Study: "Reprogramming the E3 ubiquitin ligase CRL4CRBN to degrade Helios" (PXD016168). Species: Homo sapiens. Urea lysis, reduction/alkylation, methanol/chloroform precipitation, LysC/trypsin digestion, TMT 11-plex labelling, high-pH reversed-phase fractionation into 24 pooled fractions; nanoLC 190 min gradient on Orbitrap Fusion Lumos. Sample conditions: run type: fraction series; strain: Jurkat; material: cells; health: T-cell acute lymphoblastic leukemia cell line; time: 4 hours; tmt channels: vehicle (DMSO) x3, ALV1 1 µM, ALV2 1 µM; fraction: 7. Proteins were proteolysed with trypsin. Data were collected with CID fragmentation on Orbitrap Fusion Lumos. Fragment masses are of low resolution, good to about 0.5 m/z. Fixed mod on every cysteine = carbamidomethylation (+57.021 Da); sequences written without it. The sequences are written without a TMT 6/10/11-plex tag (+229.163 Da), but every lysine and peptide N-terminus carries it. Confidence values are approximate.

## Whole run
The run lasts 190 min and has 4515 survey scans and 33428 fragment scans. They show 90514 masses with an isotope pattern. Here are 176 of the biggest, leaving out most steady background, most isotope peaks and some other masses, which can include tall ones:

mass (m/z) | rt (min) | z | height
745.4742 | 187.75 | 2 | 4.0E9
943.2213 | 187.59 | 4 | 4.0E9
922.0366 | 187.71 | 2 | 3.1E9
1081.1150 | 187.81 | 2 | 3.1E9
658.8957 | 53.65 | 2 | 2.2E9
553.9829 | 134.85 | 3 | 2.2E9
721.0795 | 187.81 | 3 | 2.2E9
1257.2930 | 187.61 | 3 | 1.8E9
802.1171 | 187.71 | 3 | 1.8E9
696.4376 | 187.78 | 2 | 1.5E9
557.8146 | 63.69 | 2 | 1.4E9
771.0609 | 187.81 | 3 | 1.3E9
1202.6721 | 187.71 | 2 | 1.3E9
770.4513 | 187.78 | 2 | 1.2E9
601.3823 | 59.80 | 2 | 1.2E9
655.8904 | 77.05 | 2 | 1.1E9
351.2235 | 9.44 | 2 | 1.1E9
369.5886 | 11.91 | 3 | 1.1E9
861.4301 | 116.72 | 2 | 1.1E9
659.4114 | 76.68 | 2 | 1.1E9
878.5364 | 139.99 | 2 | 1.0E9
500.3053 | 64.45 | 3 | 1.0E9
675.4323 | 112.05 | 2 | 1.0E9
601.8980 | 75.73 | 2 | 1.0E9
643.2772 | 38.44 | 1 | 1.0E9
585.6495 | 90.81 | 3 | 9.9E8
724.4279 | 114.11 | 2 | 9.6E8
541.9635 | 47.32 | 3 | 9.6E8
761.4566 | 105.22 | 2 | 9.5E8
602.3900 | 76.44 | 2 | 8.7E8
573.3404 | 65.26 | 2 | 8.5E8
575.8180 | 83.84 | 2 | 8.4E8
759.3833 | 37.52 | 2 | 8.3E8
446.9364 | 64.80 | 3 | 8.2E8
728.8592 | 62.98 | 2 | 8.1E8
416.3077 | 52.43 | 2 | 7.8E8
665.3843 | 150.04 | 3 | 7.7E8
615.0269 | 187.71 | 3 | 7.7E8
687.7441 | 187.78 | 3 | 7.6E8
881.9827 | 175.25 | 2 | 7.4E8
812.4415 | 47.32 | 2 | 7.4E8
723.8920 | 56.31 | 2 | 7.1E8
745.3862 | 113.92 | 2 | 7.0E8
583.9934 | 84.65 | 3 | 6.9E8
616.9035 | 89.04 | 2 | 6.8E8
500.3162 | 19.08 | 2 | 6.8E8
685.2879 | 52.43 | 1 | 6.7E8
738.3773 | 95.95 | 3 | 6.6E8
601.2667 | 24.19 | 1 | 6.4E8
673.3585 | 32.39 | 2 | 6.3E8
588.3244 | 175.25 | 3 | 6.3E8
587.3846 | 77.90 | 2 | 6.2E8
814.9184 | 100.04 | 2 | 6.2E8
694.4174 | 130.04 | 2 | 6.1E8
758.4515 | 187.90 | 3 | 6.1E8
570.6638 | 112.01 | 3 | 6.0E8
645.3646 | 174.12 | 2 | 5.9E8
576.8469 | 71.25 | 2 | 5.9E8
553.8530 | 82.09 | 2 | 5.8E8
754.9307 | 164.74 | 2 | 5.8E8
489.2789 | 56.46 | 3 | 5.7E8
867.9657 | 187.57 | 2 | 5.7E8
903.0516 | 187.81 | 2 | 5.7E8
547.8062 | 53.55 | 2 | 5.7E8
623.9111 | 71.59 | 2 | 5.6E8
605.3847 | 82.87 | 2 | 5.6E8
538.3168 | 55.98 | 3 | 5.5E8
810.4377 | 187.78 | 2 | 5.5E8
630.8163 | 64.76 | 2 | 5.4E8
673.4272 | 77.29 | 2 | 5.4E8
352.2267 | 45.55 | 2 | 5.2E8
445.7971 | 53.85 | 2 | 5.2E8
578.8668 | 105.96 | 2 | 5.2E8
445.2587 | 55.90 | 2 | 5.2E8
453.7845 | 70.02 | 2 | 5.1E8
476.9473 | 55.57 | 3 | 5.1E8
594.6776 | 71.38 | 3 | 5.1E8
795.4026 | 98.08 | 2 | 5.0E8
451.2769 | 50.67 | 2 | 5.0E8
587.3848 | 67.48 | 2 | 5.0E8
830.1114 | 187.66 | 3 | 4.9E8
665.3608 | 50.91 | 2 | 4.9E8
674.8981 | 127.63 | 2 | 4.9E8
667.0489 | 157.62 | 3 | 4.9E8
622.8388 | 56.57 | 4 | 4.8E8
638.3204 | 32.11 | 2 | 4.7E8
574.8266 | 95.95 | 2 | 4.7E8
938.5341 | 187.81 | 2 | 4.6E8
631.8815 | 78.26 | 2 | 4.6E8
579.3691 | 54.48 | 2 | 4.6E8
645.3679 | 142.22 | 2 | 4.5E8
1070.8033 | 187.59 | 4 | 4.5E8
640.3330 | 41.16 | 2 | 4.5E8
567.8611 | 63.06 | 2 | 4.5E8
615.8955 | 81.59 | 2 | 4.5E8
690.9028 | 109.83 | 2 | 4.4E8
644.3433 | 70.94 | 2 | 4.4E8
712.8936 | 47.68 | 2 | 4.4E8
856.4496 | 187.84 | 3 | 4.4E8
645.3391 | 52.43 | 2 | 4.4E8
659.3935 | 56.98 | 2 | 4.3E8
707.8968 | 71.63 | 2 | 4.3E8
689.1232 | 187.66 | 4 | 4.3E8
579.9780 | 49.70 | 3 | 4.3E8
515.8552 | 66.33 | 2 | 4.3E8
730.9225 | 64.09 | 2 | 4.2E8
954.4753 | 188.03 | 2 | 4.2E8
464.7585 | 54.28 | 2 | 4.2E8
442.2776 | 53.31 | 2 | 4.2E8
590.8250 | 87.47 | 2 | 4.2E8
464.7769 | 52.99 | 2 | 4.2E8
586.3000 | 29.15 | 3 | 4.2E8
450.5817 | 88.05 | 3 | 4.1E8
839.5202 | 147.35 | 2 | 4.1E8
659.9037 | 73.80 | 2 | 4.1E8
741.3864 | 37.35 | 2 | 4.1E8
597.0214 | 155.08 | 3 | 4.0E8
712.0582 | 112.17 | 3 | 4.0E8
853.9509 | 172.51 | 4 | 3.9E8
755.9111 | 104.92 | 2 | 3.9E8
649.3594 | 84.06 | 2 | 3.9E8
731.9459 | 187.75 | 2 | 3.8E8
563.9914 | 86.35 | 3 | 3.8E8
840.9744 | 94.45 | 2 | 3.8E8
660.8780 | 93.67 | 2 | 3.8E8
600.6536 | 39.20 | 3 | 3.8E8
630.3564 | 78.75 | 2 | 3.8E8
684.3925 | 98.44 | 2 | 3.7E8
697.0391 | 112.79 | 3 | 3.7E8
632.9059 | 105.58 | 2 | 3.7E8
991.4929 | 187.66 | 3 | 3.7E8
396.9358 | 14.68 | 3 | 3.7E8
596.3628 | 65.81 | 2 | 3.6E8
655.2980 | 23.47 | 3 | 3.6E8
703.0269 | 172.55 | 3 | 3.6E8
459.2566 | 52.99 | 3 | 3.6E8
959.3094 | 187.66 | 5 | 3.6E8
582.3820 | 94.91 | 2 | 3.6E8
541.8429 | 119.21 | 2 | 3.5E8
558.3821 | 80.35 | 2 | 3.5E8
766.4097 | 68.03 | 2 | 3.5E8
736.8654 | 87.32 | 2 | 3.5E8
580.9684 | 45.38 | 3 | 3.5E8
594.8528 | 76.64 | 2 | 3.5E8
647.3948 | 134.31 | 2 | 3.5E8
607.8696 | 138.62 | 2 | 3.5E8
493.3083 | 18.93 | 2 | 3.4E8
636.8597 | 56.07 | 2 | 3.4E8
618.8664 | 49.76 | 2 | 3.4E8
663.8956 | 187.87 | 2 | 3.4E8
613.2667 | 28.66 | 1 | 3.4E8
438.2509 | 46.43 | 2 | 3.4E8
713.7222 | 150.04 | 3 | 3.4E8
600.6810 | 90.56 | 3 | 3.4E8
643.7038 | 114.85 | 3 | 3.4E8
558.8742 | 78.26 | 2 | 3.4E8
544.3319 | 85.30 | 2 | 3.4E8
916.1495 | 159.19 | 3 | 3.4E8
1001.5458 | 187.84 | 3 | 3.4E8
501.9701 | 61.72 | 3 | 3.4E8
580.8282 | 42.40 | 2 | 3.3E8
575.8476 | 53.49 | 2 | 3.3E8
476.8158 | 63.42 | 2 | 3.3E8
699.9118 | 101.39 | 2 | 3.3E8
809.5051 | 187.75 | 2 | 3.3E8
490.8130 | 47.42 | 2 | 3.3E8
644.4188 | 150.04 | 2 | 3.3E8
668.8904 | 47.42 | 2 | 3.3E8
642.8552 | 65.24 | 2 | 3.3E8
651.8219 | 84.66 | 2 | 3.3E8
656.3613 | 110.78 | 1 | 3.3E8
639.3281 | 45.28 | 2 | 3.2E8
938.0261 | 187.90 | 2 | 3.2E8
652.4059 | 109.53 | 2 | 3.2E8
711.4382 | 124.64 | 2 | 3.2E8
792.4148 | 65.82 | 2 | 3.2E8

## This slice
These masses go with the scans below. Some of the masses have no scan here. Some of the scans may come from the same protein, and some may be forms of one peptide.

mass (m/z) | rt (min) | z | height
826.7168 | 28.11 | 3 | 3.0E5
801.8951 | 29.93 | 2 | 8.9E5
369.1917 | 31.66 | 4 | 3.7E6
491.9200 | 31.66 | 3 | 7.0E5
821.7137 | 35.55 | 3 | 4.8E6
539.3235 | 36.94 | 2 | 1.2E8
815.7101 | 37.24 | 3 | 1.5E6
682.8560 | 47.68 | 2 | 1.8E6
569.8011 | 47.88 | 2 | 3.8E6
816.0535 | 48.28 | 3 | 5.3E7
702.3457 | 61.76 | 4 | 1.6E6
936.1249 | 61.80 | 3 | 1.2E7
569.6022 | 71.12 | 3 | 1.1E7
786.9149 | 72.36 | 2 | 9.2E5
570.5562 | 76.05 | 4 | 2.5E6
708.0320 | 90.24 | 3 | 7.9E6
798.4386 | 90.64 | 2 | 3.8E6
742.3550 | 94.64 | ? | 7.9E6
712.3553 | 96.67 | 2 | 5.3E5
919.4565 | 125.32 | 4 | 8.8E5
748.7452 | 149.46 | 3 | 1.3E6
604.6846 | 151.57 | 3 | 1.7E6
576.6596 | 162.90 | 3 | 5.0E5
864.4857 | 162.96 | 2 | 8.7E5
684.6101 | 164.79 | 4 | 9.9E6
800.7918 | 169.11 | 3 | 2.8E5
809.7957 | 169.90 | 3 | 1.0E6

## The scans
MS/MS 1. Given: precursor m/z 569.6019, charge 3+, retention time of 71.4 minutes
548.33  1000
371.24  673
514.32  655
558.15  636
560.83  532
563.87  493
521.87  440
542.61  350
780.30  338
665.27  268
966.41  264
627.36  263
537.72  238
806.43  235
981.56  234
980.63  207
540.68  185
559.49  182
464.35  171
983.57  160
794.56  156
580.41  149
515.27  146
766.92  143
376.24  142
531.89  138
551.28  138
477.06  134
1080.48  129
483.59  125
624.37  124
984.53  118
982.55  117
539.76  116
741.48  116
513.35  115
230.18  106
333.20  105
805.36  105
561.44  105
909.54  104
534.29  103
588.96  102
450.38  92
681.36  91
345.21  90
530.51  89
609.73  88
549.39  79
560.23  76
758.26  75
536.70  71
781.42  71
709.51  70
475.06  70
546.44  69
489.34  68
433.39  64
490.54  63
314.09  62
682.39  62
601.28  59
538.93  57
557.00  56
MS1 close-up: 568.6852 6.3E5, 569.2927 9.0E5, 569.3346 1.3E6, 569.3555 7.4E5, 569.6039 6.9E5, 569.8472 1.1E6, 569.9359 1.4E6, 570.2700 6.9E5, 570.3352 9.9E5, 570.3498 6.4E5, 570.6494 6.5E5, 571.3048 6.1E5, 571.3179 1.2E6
Fragment annotation: y4 551.28, y5 665.27, y5(2+) 333.20, y6 780.30, y7 966.41, y7(2+) 483.59, y8 1080.48, y8(2+) 540.68, b2 514.32, b3 627.36, b4 741.48, b4(2+) 371.24, b5(2+) 464.35, b6(2+) 521.87, b9(2+) 709.51, b10(2+) 766.92, y8-H2O(2+) 531.89, b5-H2O 909.54, parent-H2O(3+) 563.87, b2 M+1 515.27, y6 M+1 781.42
Proposed peptide: FHINWDNNM[+15.9949]DR [firm]
From: Histone chaperone ASF1B (ASF1B, Q9NVP2)

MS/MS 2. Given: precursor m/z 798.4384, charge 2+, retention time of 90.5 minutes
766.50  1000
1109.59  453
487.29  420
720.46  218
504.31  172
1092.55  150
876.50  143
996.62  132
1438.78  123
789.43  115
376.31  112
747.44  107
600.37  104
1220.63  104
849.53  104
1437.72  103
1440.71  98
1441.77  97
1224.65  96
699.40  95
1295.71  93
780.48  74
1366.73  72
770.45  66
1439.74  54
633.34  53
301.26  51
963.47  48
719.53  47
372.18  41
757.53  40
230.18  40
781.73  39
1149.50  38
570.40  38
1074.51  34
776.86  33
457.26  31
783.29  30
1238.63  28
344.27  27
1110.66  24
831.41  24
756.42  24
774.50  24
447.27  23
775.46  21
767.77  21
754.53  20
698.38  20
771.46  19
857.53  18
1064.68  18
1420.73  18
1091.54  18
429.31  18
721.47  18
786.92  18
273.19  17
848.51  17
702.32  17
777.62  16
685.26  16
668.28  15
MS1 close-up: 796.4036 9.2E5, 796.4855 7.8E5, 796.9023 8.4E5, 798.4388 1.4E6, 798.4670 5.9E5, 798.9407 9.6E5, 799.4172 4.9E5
Fragment annotation: y1 376.31, y2 447.27, y3 504.31, y4 633.34, y5 720.46, y6 849.53, y7 996.62, y8 1109.59, y9 1224.65, y10 1295.71, b1 301.26, b2 372.18, b3 487.29, b4 600.37, b5 747.44, b6 876.50, b7 963.47, b8 1092.55, b9 1149.50, b10 1220.63, y2-H2O 429.31, y6-H2O 831.41, b8-H2O 1074.51, a2 344.27, a5 719.53, parent-H2O(2+) 789.43, y5 M+1 721.47, y8 M+1 1110.66
Proposed peptide: AADLFESEGAK [firm]
From: Glutamyl-tRNA(Gln) amidotransferase subunit A, mitochondrial (QRSL1, Q9H0R6)

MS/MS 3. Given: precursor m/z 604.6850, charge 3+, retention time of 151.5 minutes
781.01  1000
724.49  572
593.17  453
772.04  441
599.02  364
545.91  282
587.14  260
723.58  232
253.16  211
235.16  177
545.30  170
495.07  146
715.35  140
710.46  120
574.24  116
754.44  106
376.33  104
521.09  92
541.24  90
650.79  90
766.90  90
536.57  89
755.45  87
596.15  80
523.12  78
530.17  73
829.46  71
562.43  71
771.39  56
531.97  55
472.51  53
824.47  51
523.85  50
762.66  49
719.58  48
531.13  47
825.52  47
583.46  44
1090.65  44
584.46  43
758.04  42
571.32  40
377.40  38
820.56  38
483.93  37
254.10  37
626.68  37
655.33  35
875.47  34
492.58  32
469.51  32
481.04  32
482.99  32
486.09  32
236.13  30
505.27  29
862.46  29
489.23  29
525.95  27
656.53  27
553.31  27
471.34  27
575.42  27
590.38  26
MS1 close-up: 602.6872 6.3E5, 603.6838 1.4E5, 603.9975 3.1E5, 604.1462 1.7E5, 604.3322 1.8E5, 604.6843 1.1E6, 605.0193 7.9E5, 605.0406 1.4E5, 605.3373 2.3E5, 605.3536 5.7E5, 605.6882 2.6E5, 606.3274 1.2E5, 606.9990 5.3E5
Fragment annotation: y2 253.16, y6 723.58, y7 824.47, b6 754.44, b8(2+) 495.07, b9(2+) 545.30, b11(2+) 650.79, y2-H2O 235.16, y9-H2O(2+) 521.09, b9-H2O(2+) 536.57, y13(2+) or b12-H2O(2+) 715.35, parent-H2O(3+) 599.02
Proposed peptide: GPILGSPHTPLFLPH [firm]
From: Histone deacetylase 7 (HDAC7, Q8WUI4)

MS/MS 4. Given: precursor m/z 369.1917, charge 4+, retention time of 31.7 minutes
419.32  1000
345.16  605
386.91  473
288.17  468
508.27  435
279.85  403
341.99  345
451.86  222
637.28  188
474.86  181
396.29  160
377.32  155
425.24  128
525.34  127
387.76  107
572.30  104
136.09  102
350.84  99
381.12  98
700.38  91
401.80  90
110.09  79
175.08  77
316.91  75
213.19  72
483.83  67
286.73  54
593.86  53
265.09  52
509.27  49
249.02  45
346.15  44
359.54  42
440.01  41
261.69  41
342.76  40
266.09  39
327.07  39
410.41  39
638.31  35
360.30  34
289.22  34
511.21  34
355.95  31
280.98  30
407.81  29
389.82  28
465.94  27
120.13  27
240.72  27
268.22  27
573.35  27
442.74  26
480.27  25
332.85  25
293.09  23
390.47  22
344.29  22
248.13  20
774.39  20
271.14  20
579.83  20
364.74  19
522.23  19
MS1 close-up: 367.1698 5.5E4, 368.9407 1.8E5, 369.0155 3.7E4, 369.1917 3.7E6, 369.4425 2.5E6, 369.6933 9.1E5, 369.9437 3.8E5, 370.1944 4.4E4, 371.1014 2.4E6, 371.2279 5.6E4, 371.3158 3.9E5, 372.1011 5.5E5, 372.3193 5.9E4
Fragment annotation: y1 175.08, y2 288.17, y3 425.24, y4 572.30, y4(2+) 286.73, y5 700.38, y5(2+) 350.84, y6(2+) 419.32, y6(3+) 279.85, y7(2+) 483.83, y8(3+) 377.32, b1 345.16, b2 508.27, b3 637.28, b4 774.39, b5(2+) 451.86, b6(2+) 525.34, b7(2+) 593.86, b7(3+) 396.29, y7-H2O(2+) 474.86, a2 480.27, immonium H 110.09, immonium F 120.13, immonium Y 136.09, b2 M+1 509.27, y4 M+1 573.35, b3 M+1 638.31
Proposed peptide: DYEHQFHLR [firm]
From: Rab GTPase-binding effector protein 1 (RABEP1, Q15276)

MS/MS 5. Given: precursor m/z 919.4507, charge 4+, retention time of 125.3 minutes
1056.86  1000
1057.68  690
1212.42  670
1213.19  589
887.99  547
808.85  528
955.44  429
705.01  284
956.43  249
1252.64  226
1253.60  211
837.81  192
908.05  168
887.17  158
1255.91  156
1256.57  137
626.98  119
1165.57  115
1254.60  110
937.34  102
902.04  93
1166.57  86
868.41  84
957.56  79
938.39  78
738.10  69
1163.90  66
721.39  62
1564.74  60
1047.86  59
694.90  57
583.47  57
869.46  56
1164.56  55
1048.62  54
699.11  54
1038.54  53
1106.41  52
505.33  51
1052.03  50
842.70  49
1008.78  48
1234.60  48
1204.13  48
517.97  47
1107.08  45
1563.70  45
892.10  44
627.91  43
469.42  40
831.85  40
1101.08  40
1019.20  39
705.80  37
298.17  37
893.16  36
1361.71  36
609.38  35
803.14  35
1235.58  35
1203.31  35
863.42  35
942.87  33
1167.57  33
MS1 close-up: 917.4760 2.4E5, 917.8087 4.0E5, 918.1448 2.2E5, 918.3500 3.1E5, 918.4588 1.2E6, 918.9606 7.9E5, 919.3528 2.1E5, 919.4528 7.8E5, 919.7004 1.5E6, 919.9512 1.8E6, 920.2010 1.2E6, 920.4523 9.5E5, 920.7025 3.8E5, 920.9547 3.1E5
Fragment annotation: y2 505.33, y14(2+) 892.10, y17(2+) 1056.86, y17(3+) 705.01, y19(2+) 1163.90, y20(2+) 1212.42, y20(3+) 808.85, y21(2+) 1255.91, y21(3+) 837.81, b4 721.39, b5 868.41, b6 955.44, b8 1165.57, b9 1252.64, b9(2+) 626.98, b12 1563.70, b6-H2O 937.34, b9-H2O 1234.60, b5 M+1 869.46, b6-H2O M+1 938.39, b6 M+1 956.43, b8 M+1 1166.57, b9-H2O M+1 1235.58, b9 M+1 1253.60
Proposed peptide: CSEDFSPLSPDVPMTVNTVDHSHSTTVEK [firm]
From: Zinc finger FYVE domain-containing protein 16 (ZFYVE16, Q7Z3T8)

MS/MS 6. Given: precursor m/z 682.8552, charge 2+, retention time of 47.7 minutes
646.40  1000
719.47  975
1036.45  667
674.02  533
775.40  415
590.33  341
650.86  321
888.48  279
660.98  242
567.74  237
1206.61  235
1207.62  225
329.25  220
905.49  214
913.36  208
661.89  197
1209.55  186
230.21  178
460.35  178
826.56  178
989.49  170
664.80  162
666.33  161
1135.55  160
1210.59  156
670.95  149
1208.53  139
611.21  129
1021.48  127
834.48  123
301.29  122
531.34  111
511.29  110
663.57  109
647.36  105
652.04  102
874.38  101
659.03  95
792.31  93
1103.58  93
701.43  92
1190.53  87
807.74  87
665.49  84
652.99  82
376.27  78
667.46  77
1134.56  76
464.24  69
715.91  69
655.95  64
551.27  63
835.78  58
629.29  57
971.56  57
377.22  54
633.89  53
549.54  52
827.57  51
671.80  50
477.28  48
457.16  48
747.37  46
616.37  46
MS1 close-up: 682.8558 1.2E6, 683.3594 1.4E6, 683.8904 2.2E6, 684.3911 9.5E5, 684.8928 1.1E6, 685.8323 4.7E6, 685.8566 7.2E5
Fragment annotation: y3 376.27, y4 477.28, y5 590.33, y6 719.47, y7 834.48, y8 905.49, y9 1036.45, b1 329.25, b2 460.35, b3 531.34, b4 646.40, b5 775.40, b6 888.48, b7 989.49, b8 1103.58, b9 1190.53, b4-NH3 629.29, b7-H2O 971.56, a1 301.29, a5 747.37, parent-H2O(2+) 674.02, b4 M+1 647.36
Proposed peptide: VMADELTNSR [firm]
From: Golgin-45 (BLZF1, Q9H2G9)

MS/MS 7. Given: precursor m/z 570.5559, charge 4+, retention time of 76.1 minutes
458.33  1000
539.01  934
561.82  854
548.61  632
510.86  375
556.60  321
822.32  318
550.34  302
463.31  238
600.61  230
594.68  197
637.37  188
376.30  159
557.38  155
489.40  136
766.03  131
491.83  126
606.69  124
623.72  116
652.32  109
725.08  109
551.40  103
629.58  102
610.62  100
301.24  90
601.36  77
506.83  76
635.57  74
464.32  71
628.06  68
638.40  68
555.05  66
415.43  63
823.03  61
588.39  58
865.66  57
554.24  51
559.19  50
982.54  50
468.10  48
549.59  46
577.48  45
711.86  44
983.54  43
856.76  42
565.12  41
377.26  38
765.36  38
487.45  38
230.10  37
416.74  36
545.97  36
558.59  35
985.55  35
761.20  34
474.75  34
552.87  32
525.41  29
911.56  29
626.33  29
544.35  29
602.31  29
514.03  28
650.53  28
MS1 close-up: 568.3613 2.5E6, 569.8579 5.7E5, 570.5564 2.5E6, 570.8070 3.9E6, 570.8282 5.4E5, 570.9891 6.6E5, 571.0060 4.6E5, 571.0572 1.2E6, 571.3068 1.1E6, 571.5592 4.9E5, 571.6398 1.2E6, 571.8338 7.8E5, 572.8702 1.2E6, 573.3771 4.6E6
Fragment annotation: y1 376.30, y2 463.31, y3 550.34, y4 637.37, y10(2+) 650.53, b12(3+) 491.83, b13(2+) 765.36, b13(3+) 510.86, b14(2+) 822.32, b14(3+) 548.61, b16(3+) 606.69, b4-H2O 588.39, y2 M+1 464.32, y3 M+1 551.40, y4 M+1 638.40
Proposed peptide: FAASGGFLHHM[+15.9949]AGLSSSK [firm]
From: Polymerase delta-interacting protein 3 (POLDIP3, Q9BY77)

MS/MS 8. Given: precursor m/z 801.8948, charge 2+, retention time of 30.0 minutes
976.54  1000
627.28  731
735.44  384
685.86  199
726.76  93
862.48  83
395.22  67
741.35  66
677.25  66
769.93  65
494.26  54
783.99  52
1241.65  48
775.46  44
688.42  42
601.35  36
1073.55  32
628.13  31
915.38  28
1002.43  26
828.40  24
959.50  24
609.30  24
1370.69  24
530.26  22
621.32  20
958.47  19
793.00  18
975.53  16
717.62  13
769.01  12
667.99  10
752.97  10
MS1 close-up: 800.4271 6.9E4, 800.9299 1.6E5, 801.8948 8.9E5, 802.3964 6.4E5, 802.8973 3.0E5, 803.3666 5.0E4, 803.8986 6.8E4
Fragment annotation: y6 627.28, y7 741.35, y8 828.40, y9 915.38, y10 1002.43, b4 601.35, b5 688.42, b6 775.46, b7 862.48, b8 976.54, b11 1241.65, b12 1370.69, y6-H2O 609.30, b8-H2O 958.47, b8-NH3 959.50, y6 M+1 628.13
Proposed peptide: VNSASSSNPPAEVD [firm]
From: Polymerase delta-interacting protein 3 (POLDIP3, Q9BY77)

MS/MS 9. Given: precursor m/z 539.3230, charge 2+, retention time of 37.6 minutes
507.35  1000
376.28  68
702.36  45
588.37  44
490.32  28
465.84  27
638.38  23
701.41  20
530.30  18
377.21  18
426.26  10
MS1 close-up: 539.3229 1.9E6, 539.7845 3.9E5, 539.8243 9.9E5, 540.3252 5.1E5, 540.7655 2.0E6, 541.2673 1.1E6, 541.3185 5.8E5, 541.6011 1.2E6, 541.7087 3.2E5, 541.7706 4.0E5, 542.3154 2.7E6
Fragment annotation: y5 588.37, b2 490.32
Proposed peptide: M[+15.9949]LGRSLR [tentative]
From: Glutamyl-tRNA(Gln) amidotransferase subunit A, mitochondrial (QRSL1, Q9H0R6), if the peptide is right

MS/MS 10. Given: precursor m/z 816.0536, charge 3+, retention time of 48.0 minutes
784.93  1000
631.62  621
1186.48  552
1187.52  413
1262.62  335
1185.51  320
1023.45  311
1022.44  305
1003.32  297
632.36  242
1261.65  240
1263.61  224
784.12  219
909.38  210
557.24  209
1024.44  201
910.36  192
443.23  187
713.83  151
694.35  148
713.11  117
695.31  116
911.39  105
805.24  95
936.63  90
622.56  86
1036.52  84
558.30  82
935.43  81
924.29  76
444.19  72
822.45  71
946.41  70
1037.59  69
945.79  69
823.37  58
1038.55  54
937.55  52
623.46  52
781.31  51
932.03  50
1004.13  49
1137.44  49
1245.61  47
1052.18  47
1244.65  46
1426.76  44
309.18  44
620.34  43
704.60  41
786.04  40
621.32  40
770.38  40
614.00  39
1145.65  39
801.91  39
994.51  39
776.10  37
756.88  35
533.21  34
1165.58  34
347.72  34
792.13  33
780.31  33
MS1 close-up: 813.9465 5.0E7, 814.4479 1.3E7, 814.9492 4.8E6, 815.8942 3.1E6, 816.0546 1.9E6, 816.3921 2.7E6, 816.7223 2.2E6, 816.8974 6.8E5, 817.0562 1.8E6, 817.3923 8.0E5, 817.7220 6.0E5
Fragment annotation: y4 443.23, y5 557.24, y6 694.35, y6(2+) 347.72, y7 822.45, y8 935.43, y9 1036.52, y11 1261.65, y11(2+) 631.62, y12(2+) 713.11, b3 533.21, b4 620.34, b5 780.31, b6 909.38, b7 1022.44, b8 1185.51, y11-NH3 1244.65, y11-H2O(2+) 622.56, b14-H2O(2+) 936.63, y4 M+1 444.19, y5 M+1 558.30, y9 M+1 1037.59
Proposed peptide: DMGSCEIYPQTIQHNPNGR [firm]
From: Coatomer subunit beta' (COPB2, P35606)

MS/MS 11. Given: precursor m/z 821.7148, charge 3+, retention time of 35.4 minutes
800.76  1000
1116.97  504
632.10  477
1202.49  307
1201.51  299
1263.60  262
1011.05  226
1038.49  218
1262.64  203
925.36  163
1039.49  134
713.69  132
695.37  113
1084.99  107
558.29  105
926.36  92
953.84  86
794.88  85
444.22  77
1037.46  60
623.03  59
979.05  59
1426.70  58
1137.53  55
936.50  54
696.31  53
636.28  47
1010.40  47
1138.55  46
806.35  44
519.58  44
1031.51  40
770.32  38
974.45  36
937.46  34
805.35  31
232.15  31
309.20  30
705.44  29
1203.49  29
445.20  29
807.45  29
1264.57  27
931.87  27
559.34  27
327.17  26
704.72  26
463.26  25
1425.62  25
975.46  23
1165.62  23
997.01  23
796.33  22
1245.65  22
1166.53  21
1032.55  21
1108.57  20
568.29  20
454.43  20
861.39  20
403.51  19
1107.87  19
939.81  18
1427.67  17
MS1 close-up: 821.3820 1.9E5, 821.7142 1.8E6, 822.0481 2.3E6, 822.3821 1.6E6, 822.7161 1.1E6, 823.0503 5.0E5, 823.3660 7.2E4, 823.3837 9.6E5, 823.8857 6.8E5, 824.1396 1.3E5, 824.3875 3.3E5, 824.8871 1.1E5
Fragment annotation: y2 232.15, y4 444.22, y5 558.29, y6 695.37, y8 936.50, y9 1037.46, y10 1165.62, y11 1262.64, y11(2+) 632.10, y12 1425.62, b4 636.28, b5 796.33, b6 925.36, b7 1038.49, b8 1201.51, b10 1426.70, b14(2+) 953.84, b17(2+) 1116.97, y7-H2O 805.35, y7-NH3 806.35, y11-NH3 1245.65, y12(2+) or b10(2+) 713.69, y4 M+1 445.20, y5 M+1 559.34, y6 M+1 696.31, y7-NH3 M+1 807.45, b6 M+1 926.36, y8 M+1 937.46, b7 M+1 1039.49, y10 M+1 1166.53, b10 M+1 1427.67
Proposed peptide: DM[+15.9949]GSCEIYPQTIQHNPN[+0.9840]GR [firm]
From: Coatomer subunit beta' (COPB2, P35606)

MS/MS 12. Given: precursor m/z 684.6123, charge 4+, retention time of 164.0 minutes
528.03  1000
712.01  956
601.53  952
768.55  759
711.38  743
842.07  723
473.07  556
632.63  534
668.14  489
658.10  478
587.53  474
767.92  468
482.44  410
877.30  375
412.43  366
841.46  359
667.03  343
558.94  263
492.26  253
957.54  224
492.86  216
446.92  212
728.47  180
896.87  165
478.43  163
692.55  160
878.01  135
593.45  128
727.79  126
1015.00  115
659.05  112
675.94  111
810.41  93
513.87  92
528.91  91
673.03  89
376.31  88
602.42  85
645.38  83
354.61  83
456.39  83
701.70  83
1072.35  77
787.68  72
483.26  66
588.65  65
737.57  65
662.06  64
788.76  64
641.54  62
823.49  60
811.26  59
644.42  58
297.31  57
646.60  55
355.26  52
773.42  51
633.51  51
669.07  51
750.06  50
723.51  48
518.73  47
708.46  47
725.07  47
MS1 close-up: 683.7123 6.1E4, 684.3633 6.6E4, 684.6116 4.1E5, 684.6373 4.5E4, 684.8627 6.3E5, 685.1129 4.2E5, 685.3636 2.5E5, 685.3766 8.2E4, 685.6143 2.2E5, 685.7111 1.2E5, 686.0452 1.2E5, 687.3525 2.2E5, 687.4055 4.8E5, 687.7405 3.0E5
Fragment annotation: y6(2+) 473.07, y8(2+) 558.94, y10(2+) 668.14, y11(2+) 711.38, y12(2+) 767.92, y13(2+) 841.46, y14(2+) 877.30, y16(2+) 1015.00, y17(2+) 1072.35, b2 456.39, b3 593.45, b3(2+) 297.31, b4 708.46, b4(2+) 354.61, b5 823.49, b5(2+) 412.43, b6(2+) 492.26, b7(2+) 528.03, b8(2+) 601.53, b9(2+) 658.10, b10(2+) 701.70, b12(2+) 810.41, b14(2+) 896.87, b10-H2O(2+) 692.55, b11-H2O(2+) 727.79, y9(2+) or y15-H2O(3+) 632.63
Proposed peptide: ILHDDCAFLSAFGDVSKPER [firm]
From: Endoplasmic reticulum resident protein 44 (ERP44, Q9BS26)

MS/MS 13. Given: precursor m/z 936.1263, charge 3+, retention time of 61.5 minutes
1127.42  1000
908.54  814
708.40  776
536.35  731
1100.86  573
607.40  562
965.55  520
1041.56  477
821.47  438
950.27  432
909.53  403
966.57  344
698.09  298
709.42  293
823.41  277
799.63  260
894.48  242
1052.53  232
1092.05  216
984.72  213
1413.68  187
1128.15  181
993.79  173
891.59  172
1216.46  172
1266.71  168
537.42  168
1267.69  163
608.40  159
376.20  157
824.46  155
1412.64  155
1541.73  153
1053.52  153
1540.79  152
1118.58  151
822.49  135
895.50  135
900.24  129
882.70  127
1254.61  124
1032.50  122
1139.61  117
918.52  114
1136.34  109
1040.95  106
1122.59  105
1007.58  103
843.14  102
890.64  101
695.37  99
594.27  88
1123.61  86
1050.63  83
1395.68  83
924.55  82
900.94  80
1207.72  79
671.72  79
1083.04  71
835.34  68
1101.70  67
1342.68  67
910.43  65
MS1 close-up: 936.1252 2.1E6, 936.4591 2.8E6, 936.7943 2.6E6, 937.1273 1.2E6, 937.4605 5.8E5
Fragment annotation: y1 376.20, y2 536.35, y3 607.40, y4 708.40, y5 821.47, y6 908.54, y7 1007.58, y8 1122.59, y10 1266.71, b4 594.27, b5 695.37, b6 823.41, b7 894.48, b8 965.55, b9 1052.53, b10 1139.61, b11 1254.61, b12(2+) 671.72, b13 1412.64, b14 1540.79, b15(2+) 799.63, b16(2+) 843.14, b18(2+) 950.27, b19(2+) 993.79, b21(2+) 1100.86, b22(2+) 1136.34, b13-NH3 1395.68, y11(2+) or b13-H2O(2+) 698.09, b17-H2O(2+) or y6-NH3 891.59, y2 M+1 537.42, y3 M+1 608.40, y4 M+1 709.42, y5 M+1 822.49, b6 M+1 824.46, b7 M+1 895.50, y6 M+1 909.53, b8 M+1 966.57, b9 M+1 1053.52, y8 M+1 1123.61, y10 M+1 1267.69, b14 M+1 1541.73
Proposed peptide: GGSYTQAASSDSAQGSDVSLTACK [firm]
From: HLA class I histocompatibility antigen, A alpha chain (HLA-A, P04439)

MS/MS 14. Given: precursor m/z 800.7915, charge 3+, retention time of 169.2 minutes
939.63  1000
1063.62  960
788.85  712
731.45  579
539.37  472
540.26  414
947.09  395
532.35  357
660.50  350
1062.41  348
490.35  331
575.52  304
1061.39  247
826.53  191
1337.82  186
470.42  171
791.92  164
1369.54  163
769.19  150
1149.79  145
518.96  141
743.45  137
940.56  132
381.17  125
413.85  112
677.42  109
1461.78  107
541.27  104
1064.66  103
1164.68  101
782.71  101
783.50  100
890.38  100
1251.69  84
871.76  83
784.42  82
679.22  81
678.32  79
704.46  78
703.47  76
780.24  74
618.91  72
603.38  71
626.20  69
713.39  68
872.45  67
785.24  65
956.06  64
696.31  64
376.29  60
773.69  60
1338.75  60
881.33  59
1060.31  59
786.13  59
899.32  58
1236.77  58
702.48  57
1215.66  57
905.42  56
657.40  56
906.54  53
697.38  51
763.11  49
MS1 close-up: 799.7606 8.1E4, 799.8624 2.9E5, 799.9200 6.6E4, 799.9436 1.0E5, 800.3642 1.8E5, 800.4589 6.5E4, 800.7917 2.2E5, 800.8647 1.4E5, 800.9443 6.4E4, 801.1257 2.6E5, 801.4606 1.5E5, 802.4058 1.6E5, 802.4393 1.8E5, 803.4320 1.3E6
Fragment annotation: -
Proposed peptide: no peptide assigned

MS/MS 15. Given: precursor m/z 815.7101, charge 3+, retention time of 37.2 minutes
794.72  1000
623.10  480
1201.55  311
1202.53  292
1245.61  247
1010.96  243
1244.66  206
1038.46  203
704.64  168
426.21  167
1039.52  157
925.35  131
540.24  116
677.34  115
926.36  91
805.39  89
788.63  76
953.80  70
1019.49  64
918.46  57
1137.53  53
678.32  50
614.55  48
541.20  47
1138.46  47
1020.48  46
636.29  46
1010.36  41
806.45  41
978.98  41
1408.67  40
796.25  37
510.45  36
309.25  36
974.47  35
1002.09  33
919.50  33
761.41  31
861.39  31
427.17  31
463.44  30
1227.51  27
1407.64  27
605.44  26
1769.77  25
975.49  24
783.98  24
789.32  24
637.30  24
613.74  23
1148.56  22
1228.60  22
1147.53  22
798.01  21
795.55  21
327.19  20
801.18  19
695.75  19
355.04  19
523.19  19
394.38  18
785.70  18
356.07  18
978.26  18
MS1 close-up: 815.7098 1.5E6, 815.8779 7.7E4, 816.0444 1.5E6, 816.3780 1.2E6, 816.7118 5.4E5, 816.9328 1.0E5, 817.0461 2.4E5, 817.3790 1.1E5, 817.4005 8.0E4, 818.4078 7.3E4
Compared with scan 11, the neutral mass is about 18.01 Da lighter. The peaks in common include that scan's b4, b5, b6, b7 and b8. Moved by the same mass: that scan's y4 to 426.21, y5 to 540.24, y6 to 677.34, y8 to 918.46, y9 to 1019.49.
Fragment annotation: y4 426.21, y5 540.24, y6 677.34, y7 805.39, y8 918.46, y9 1019.49, y9(2+) 510.45, y10 1147.53, y11 1244.66, y11(2+) 623.10, y12 1407.64, y12(2+) 704.64, b4 636.29, b5 796.25, b6 925.35, b7 1038.46, b8 1201.55, b10-H2O 1408.67, y4 M+1 427.17, y5 M+1 541.20, b4 M+1 637.30, y6 M+1 678.32, y7 M+1 806.45, y8 M+1 919.50, b6 M+1 926.36, b7 M+1 1039.52, b8 M+1 1202.53
Proposed peptide: DM[+15.9949]GSCEIYPQTIQHNPN[-17.0265]GR [fair]
From: Coatomer subunit beta' (COPB2, P35606), if the peptide is right

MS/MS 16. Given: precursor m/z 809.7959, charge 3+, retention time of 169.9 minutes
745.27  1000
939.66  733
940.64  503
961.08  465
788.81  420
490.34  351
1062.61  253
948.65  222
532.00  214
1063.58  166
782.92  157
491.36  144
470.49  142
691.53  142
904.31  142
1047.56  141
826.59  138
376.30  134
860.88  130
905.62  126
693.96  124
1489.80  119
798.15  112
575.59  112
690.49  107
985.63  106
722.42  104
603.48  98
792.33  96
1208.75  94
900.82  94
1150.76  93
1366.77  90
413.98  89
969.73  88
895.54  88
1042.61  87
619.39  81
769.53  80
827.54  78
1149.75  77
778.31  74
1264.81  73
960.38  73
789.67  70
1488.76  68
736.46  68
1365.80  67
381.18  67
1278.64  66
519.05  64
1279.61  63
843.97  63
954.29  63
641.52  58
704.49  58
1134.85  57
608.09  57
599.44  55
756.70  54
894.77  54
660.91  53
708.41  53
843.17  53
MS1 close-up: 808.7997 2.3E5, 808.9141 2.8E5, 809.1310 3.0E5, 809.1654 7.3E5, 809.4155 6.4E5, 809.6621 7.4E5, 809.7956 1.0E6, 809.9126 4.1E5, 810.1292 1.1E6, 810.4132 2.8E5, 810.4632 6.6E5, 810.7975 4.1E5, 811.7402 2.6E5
Fragment annotation: y1 376.30, y2 490.34, y3 603.48, y4 704.49, y7 1062.61, y7(2+) 532.00, y9 1278.64, y11 1488.76, y11(2+) 745.27, b4 641.52, b6 769.53, b7 826.59, b7(2+) 413.98, b8 939.66, b8(2+) 470.49, b9(2+) 519.05, b10 1149.75, b10(2+) 575.59, b11 1264.81, b12 1365.80, b17(2+) 969.73, b16-H2O(2+) 904.31, y2 M+1 491.36, b7 M+1 827.54, b8 M+1 940.64, y7 M+1 1063.58, y9 M+1 1279.61
Proposed peptide: QAVLGAGLPIS[+27.9949]TPCTTINK [fair]; QAVLGAGLPIST[+27.9949]PCTTINK [speculative]
The doubt is over which residue is modified.
From: Acetyl-CoA acetyltransferase, mitochondrial (ACAT1, P24752)

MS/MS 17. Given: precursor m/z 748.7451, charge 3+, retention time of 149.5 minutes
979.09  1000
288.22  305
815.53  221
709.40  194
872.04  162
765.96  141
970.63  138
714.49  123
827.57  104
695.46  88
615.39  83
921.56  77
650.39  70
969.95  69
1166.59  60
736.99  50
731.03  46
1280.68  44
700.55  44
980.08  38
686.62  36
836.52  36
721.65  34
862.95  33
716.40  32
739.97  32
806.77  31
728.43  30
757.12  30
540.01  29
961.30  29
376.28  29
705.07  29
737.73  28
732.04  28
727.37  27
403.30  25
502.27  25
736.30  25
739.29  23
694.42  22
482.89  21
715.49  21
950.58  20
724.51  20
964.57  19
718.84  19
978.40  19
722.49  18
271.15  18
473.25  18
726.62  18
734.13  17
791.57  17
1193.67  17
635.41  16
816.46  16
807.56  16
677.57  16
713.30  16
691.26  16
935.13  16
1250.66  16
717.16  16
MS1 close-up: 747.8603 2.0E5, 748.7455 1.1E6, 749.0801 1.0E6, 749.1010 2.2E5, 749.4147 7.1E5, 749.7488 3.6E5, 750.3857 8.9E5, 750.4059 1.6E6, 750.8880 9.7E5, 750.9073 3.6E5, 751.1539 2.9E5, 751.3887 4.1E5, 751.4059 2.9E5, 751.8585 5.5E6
Fragment annotation: y2 288.22, y3 403.30, y4 502.27, y5 615.39, y6 714.49, y7 827.57, y8(2+) 482.89, y9(2+) 540.01, y10 1193.67, y13(2+) 705.07, b4 650.39, b6 836.52, b8 950.58, b10 1166.59, b11 1280.68, b12(2+) 709.40, b13(2+) 765.96, b14(2+) 815.53, b15(2+) 872.04, b16(2+) 921.56, b17(2+) 979.09, b15-H2O(2+) 862.95, y6 M+1 715.49
Proposed peptide: GYSLVSGGTDNHLVLVDLR [firm]
From: Serine hydroxymethyltransferase, mitochondrial (SHMT2, P34897)

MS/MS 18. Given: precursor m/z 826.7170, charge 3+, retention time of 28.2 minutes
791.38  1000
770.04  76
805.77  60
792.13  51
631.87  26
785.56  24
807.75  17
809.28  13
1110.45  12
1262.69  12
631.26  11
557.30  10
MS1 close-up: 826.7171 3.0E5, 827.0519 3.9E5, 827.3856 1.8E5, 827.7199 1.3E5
Fragment annotation: y5 557.30
Proposed peptide: DM[+31.9898]GSCEIYPQTIQHNPNGR [speculative]
From: Coatomer subunit beta' (COPB2, P35606), if the peptide is right

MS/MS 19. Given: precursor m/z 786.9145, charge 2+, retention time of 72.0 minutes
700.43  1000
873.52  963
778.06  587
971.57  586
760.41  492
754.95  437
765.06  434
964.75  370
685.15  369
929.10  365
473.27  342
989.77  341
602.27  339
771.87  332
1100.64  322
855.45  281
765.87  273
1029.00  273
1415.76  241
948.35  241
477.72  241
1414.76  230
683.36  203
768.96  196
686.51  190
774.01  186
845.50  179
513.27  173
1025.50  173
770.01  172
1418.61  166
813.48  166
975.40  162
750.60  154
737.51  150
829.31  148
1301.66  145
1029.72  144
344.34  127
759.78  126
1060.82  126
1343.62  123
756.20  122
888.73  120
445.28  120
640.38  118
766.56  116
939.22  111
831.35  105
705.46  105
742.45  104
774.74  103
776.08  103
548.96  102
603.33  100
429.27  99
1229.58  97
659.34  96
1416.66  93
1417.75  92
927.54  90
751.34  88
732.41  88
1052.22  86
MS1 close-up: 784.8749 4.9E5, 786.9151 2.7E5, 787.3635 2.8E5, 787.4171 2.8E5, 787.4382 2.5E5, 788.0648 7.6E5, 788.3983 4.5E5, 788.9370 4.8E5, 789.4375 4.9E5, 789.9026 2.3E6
Fragment annotation: y5 603.33, y6 700.43, y7 813.48, y9 971.57, y10 1100.64, y11 1229.58, b1 344.34, b2 473.27, b3 602.27, b4 659.34, b5 760.41, b6 873.52, b10 1301.66, y6-NH3 683.36, b5-H2O 742.45, b6-H2O 855.45, a2 445.28, a5 732.41, a6 845.50, parent-H2O(2+) 778.06
Proposed peptide: NEEGTLPPFSPR [firm]
From: C2 domain-containing protein 3 (C2CD3, Q4AC94)

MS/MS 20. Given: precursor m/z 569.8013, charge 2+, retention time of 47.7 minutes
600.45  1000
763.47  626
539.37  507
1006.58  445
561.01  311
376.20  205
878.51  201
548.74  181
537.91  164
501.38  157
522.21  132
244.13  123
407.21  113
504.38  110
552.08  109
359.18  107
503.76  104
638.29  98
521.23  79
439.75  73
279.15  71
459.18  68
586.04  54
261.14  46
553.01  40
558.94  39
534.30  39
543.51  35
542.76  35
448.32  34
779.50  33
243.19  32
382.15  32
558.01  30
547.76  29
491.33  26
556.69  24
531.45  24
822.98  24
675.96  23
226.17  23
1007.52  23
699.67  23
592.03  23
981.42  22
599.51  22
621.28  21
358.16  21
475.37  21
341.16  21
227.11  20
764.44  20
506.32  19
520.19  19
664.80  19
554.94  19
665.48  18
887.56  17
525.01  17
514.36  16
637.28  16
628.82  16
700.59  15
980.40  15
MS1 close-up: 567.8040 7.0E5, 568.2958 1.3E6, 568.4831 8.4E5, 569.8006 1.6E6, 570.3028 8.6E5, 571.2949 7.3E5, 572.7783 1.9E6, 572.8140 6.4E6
Fragment annotation: y2 261.14, y3 376.20, y4 539.37, y5 638.29, b3 501.38, b4 600.45, b5 763.47, b6 878.51, b7 1006.58, y2-H2O 243.19, y2-NH3 244.13, y3-H2O 358.16, y3-NH3 359.18, y4-H2O 521.23, y4-NH3 522.21, y5-NH3 621.28, parent-H2O(2+) 561.01, b5 M+1 764.44, b7 M+1 1007.52
Proposed peptide: TGLVYDQN [firm]
From: Protein deacetylase HDAC6 (HDAC6, Q9UBN7)

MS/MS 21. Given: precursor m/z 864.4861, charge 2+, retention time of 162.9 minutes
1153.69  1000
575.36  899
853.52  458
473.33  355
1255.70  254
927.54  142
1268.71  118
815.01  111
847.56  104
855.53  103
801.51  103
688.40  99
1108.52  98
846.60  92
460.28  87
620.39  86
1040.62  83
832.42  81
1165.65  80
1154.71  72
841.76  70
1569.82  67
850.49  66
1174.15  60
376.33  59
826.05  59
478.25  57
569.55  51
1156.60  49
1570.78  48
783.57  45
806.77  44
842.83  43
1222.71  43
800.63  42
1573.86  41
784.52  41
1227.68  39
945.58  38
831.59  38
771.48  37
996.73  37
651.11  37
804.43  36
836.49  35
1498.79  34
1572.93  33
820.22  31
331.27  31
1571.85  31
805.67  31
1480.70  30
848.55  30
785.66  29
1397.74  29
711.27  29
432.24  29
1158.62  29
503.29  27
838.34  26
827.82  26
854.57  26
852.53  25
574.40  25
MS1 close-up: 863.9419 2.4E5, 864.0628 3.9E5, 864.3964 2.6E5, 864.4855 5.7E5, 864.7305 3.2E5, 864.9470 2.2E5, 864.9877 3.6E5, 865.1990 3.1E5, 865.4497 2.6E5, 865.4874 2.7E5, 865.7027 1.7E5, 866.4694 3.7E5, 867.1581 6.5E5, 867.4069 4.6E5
Fragment annotation: y1 376.33, y2 473.33, y3 620.39, y4 783.57, y6 927.54, y7 1040.62, y8 1153.69, y9 1268.71, y10 1397.74, b1 331.27, b2 460.28, b3 575.36, b4 688.40, b5 801.51, b7 945.58, b8 1108.52, b9 1255.70, y5-H2O 852.53, y5-NH3 853.52, a2 432.24, a9 1227.68, parent-H2O(2+) 855.53, y5-NH3 M+1 854.57, y8 M+1 1154.71
Proposed peptide: TEN[+0.9840]LLGSYFPK [firm]
From: Proteasome activator complex subunit 1 (PSME1, Q06323)

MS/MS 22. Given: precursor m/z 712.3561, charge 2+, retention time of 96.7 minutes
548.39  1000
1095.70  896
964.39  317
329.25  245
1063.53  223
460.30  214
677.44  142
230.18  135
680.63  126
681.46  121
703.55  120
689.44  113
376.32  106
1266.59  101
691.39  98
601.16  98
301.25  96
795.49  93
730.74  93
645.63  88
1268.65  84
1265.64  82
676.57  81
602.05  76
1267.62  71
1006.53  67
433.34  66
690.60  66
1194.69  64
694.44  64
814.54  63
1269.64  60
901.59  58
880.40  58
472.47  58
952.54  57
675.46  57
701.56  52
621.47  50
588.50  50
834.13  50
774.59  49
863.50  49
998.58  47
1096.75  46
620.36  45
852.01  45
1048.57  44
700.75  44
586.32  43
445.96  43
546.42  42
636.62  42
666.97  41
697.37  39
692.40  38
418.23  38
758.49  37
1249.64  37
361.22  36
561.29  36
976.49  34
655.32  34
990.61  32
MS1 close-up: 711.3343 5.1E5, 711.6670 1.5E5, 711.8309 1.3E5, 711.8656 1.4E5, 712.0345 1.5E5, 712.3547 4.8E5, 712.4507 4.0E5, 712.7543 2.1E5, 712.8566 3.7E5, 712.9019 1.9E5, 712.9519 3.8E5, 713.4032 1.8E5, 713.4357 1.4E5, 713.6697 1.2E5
Fragment annotation: y3 460.30, y6 863.50, y7 976.49, b3 561.29, b4 689.44, b6 964.39, b8 1249.64, y8 or b7 1063.53, parent-H2O(2+) 703.55, b4 M+1 690.60
Proposed peptide: MSIQCDVWR [good]
From: Golgin-45 (BLZF1, Q9H2G9)

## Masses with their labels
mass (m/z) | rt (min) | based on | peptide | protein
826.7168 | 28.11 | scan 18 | DM[+31.9898]GSCEIYPQTIQHNPNGR (only a guess) | COPB2, if the peptide is right
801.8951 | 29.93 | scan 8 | VNSASSSNPPAEVD | POLDIP3
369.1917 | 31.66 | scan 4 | DYEHQFHLR | RABEP1
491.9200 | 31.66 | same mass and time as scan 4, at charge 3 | DYEHQFHLR | RABEP1
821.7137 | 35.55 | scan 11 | DM[+15.9949]GSCEIYPQTIQHNPN[+0.9840]GR | COPB2
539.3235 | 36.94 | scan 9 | M[+15.9949]LGRSLR (only a guess) | QRSL1, if the peptide is right
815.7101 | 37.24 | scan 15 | DM[+15.9949]GSCEIYPQTIQHNPN[-17.0265]GR (uncertain) | COPB2, if the peptide is right
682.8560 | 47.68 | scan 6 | VMADELTNSR | BLZF1
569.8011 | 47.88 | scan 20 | TGLVYDQN | HDAC6
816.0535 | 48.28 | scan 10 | DMGSCEIYPQTIQHNPNGR | COPB2
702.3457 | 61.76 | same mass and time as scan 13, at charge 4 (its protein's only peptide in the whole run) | GGSYTQAASSDSAQGSDVSLTACK | HLA-A (rests on one peptide)
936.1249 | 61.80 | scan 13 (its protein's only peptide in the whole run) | GGSYTQAASSDSAQGSDVSLTACK | HLA-A (rests on one peptide)
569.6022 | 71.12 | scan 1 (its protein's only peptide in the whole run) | FHINWDNNM[+15.9949]DR | ASF1B (rests on one peptide)
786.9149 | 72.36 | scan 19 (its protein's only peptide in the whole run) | NEEGTLPPFSPR | C2CD3 (rests on one peptide)
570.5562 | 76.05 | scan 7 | FAASGGFLHHM[+15.9949]AGLSSSK | POLDIP3
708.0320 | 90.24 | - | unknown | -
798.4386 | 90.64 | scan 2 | AADLFESEGAK | QRSL1
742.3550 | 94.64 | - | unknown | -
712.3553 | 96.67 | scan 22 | MSIQCDVWR | BLZF1
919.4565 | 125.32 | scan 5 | CSEDFSPLSPDVPMTVNTVDHSHSTTVEK | ZFYVE16
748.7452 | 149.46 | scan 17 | GYSLVSGGTDNHLVLVDLR | SHMT2
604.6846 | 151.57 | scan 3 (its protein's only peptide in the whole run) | GPILGSPHTPLFLPH | HDAC7 (rests on one peptide)
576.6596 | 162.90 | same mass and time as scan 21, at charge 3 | TEN[+0.9840]LLGSYFPK | PSME1
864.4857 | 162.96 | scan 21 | TEN[+0.9840]LLGSYFPK | PSME1
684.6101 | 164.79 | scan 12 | ILHDDCAFLSAFGDVSKPER | ERP44
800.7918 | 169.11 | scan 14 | unknown | -
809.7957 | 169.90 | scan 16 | QAVLGAGLPIS[+27.9949]TPCTTINK (site uncertain) | ACAT1

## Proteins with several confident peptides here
- Scans 6 and 22: 2 peptides of Golgin-45 (BLZF1, Q9H2G9). These scans cover residues 208-216 and 224-233 of its 400 residues.
- Scans 7 and 8: 2 peptides of Polymerase delta-interacting protein 3 (POLDIP3, Q9BY77). These scans cover residues 201-218 and 381-394 of its 421 residues.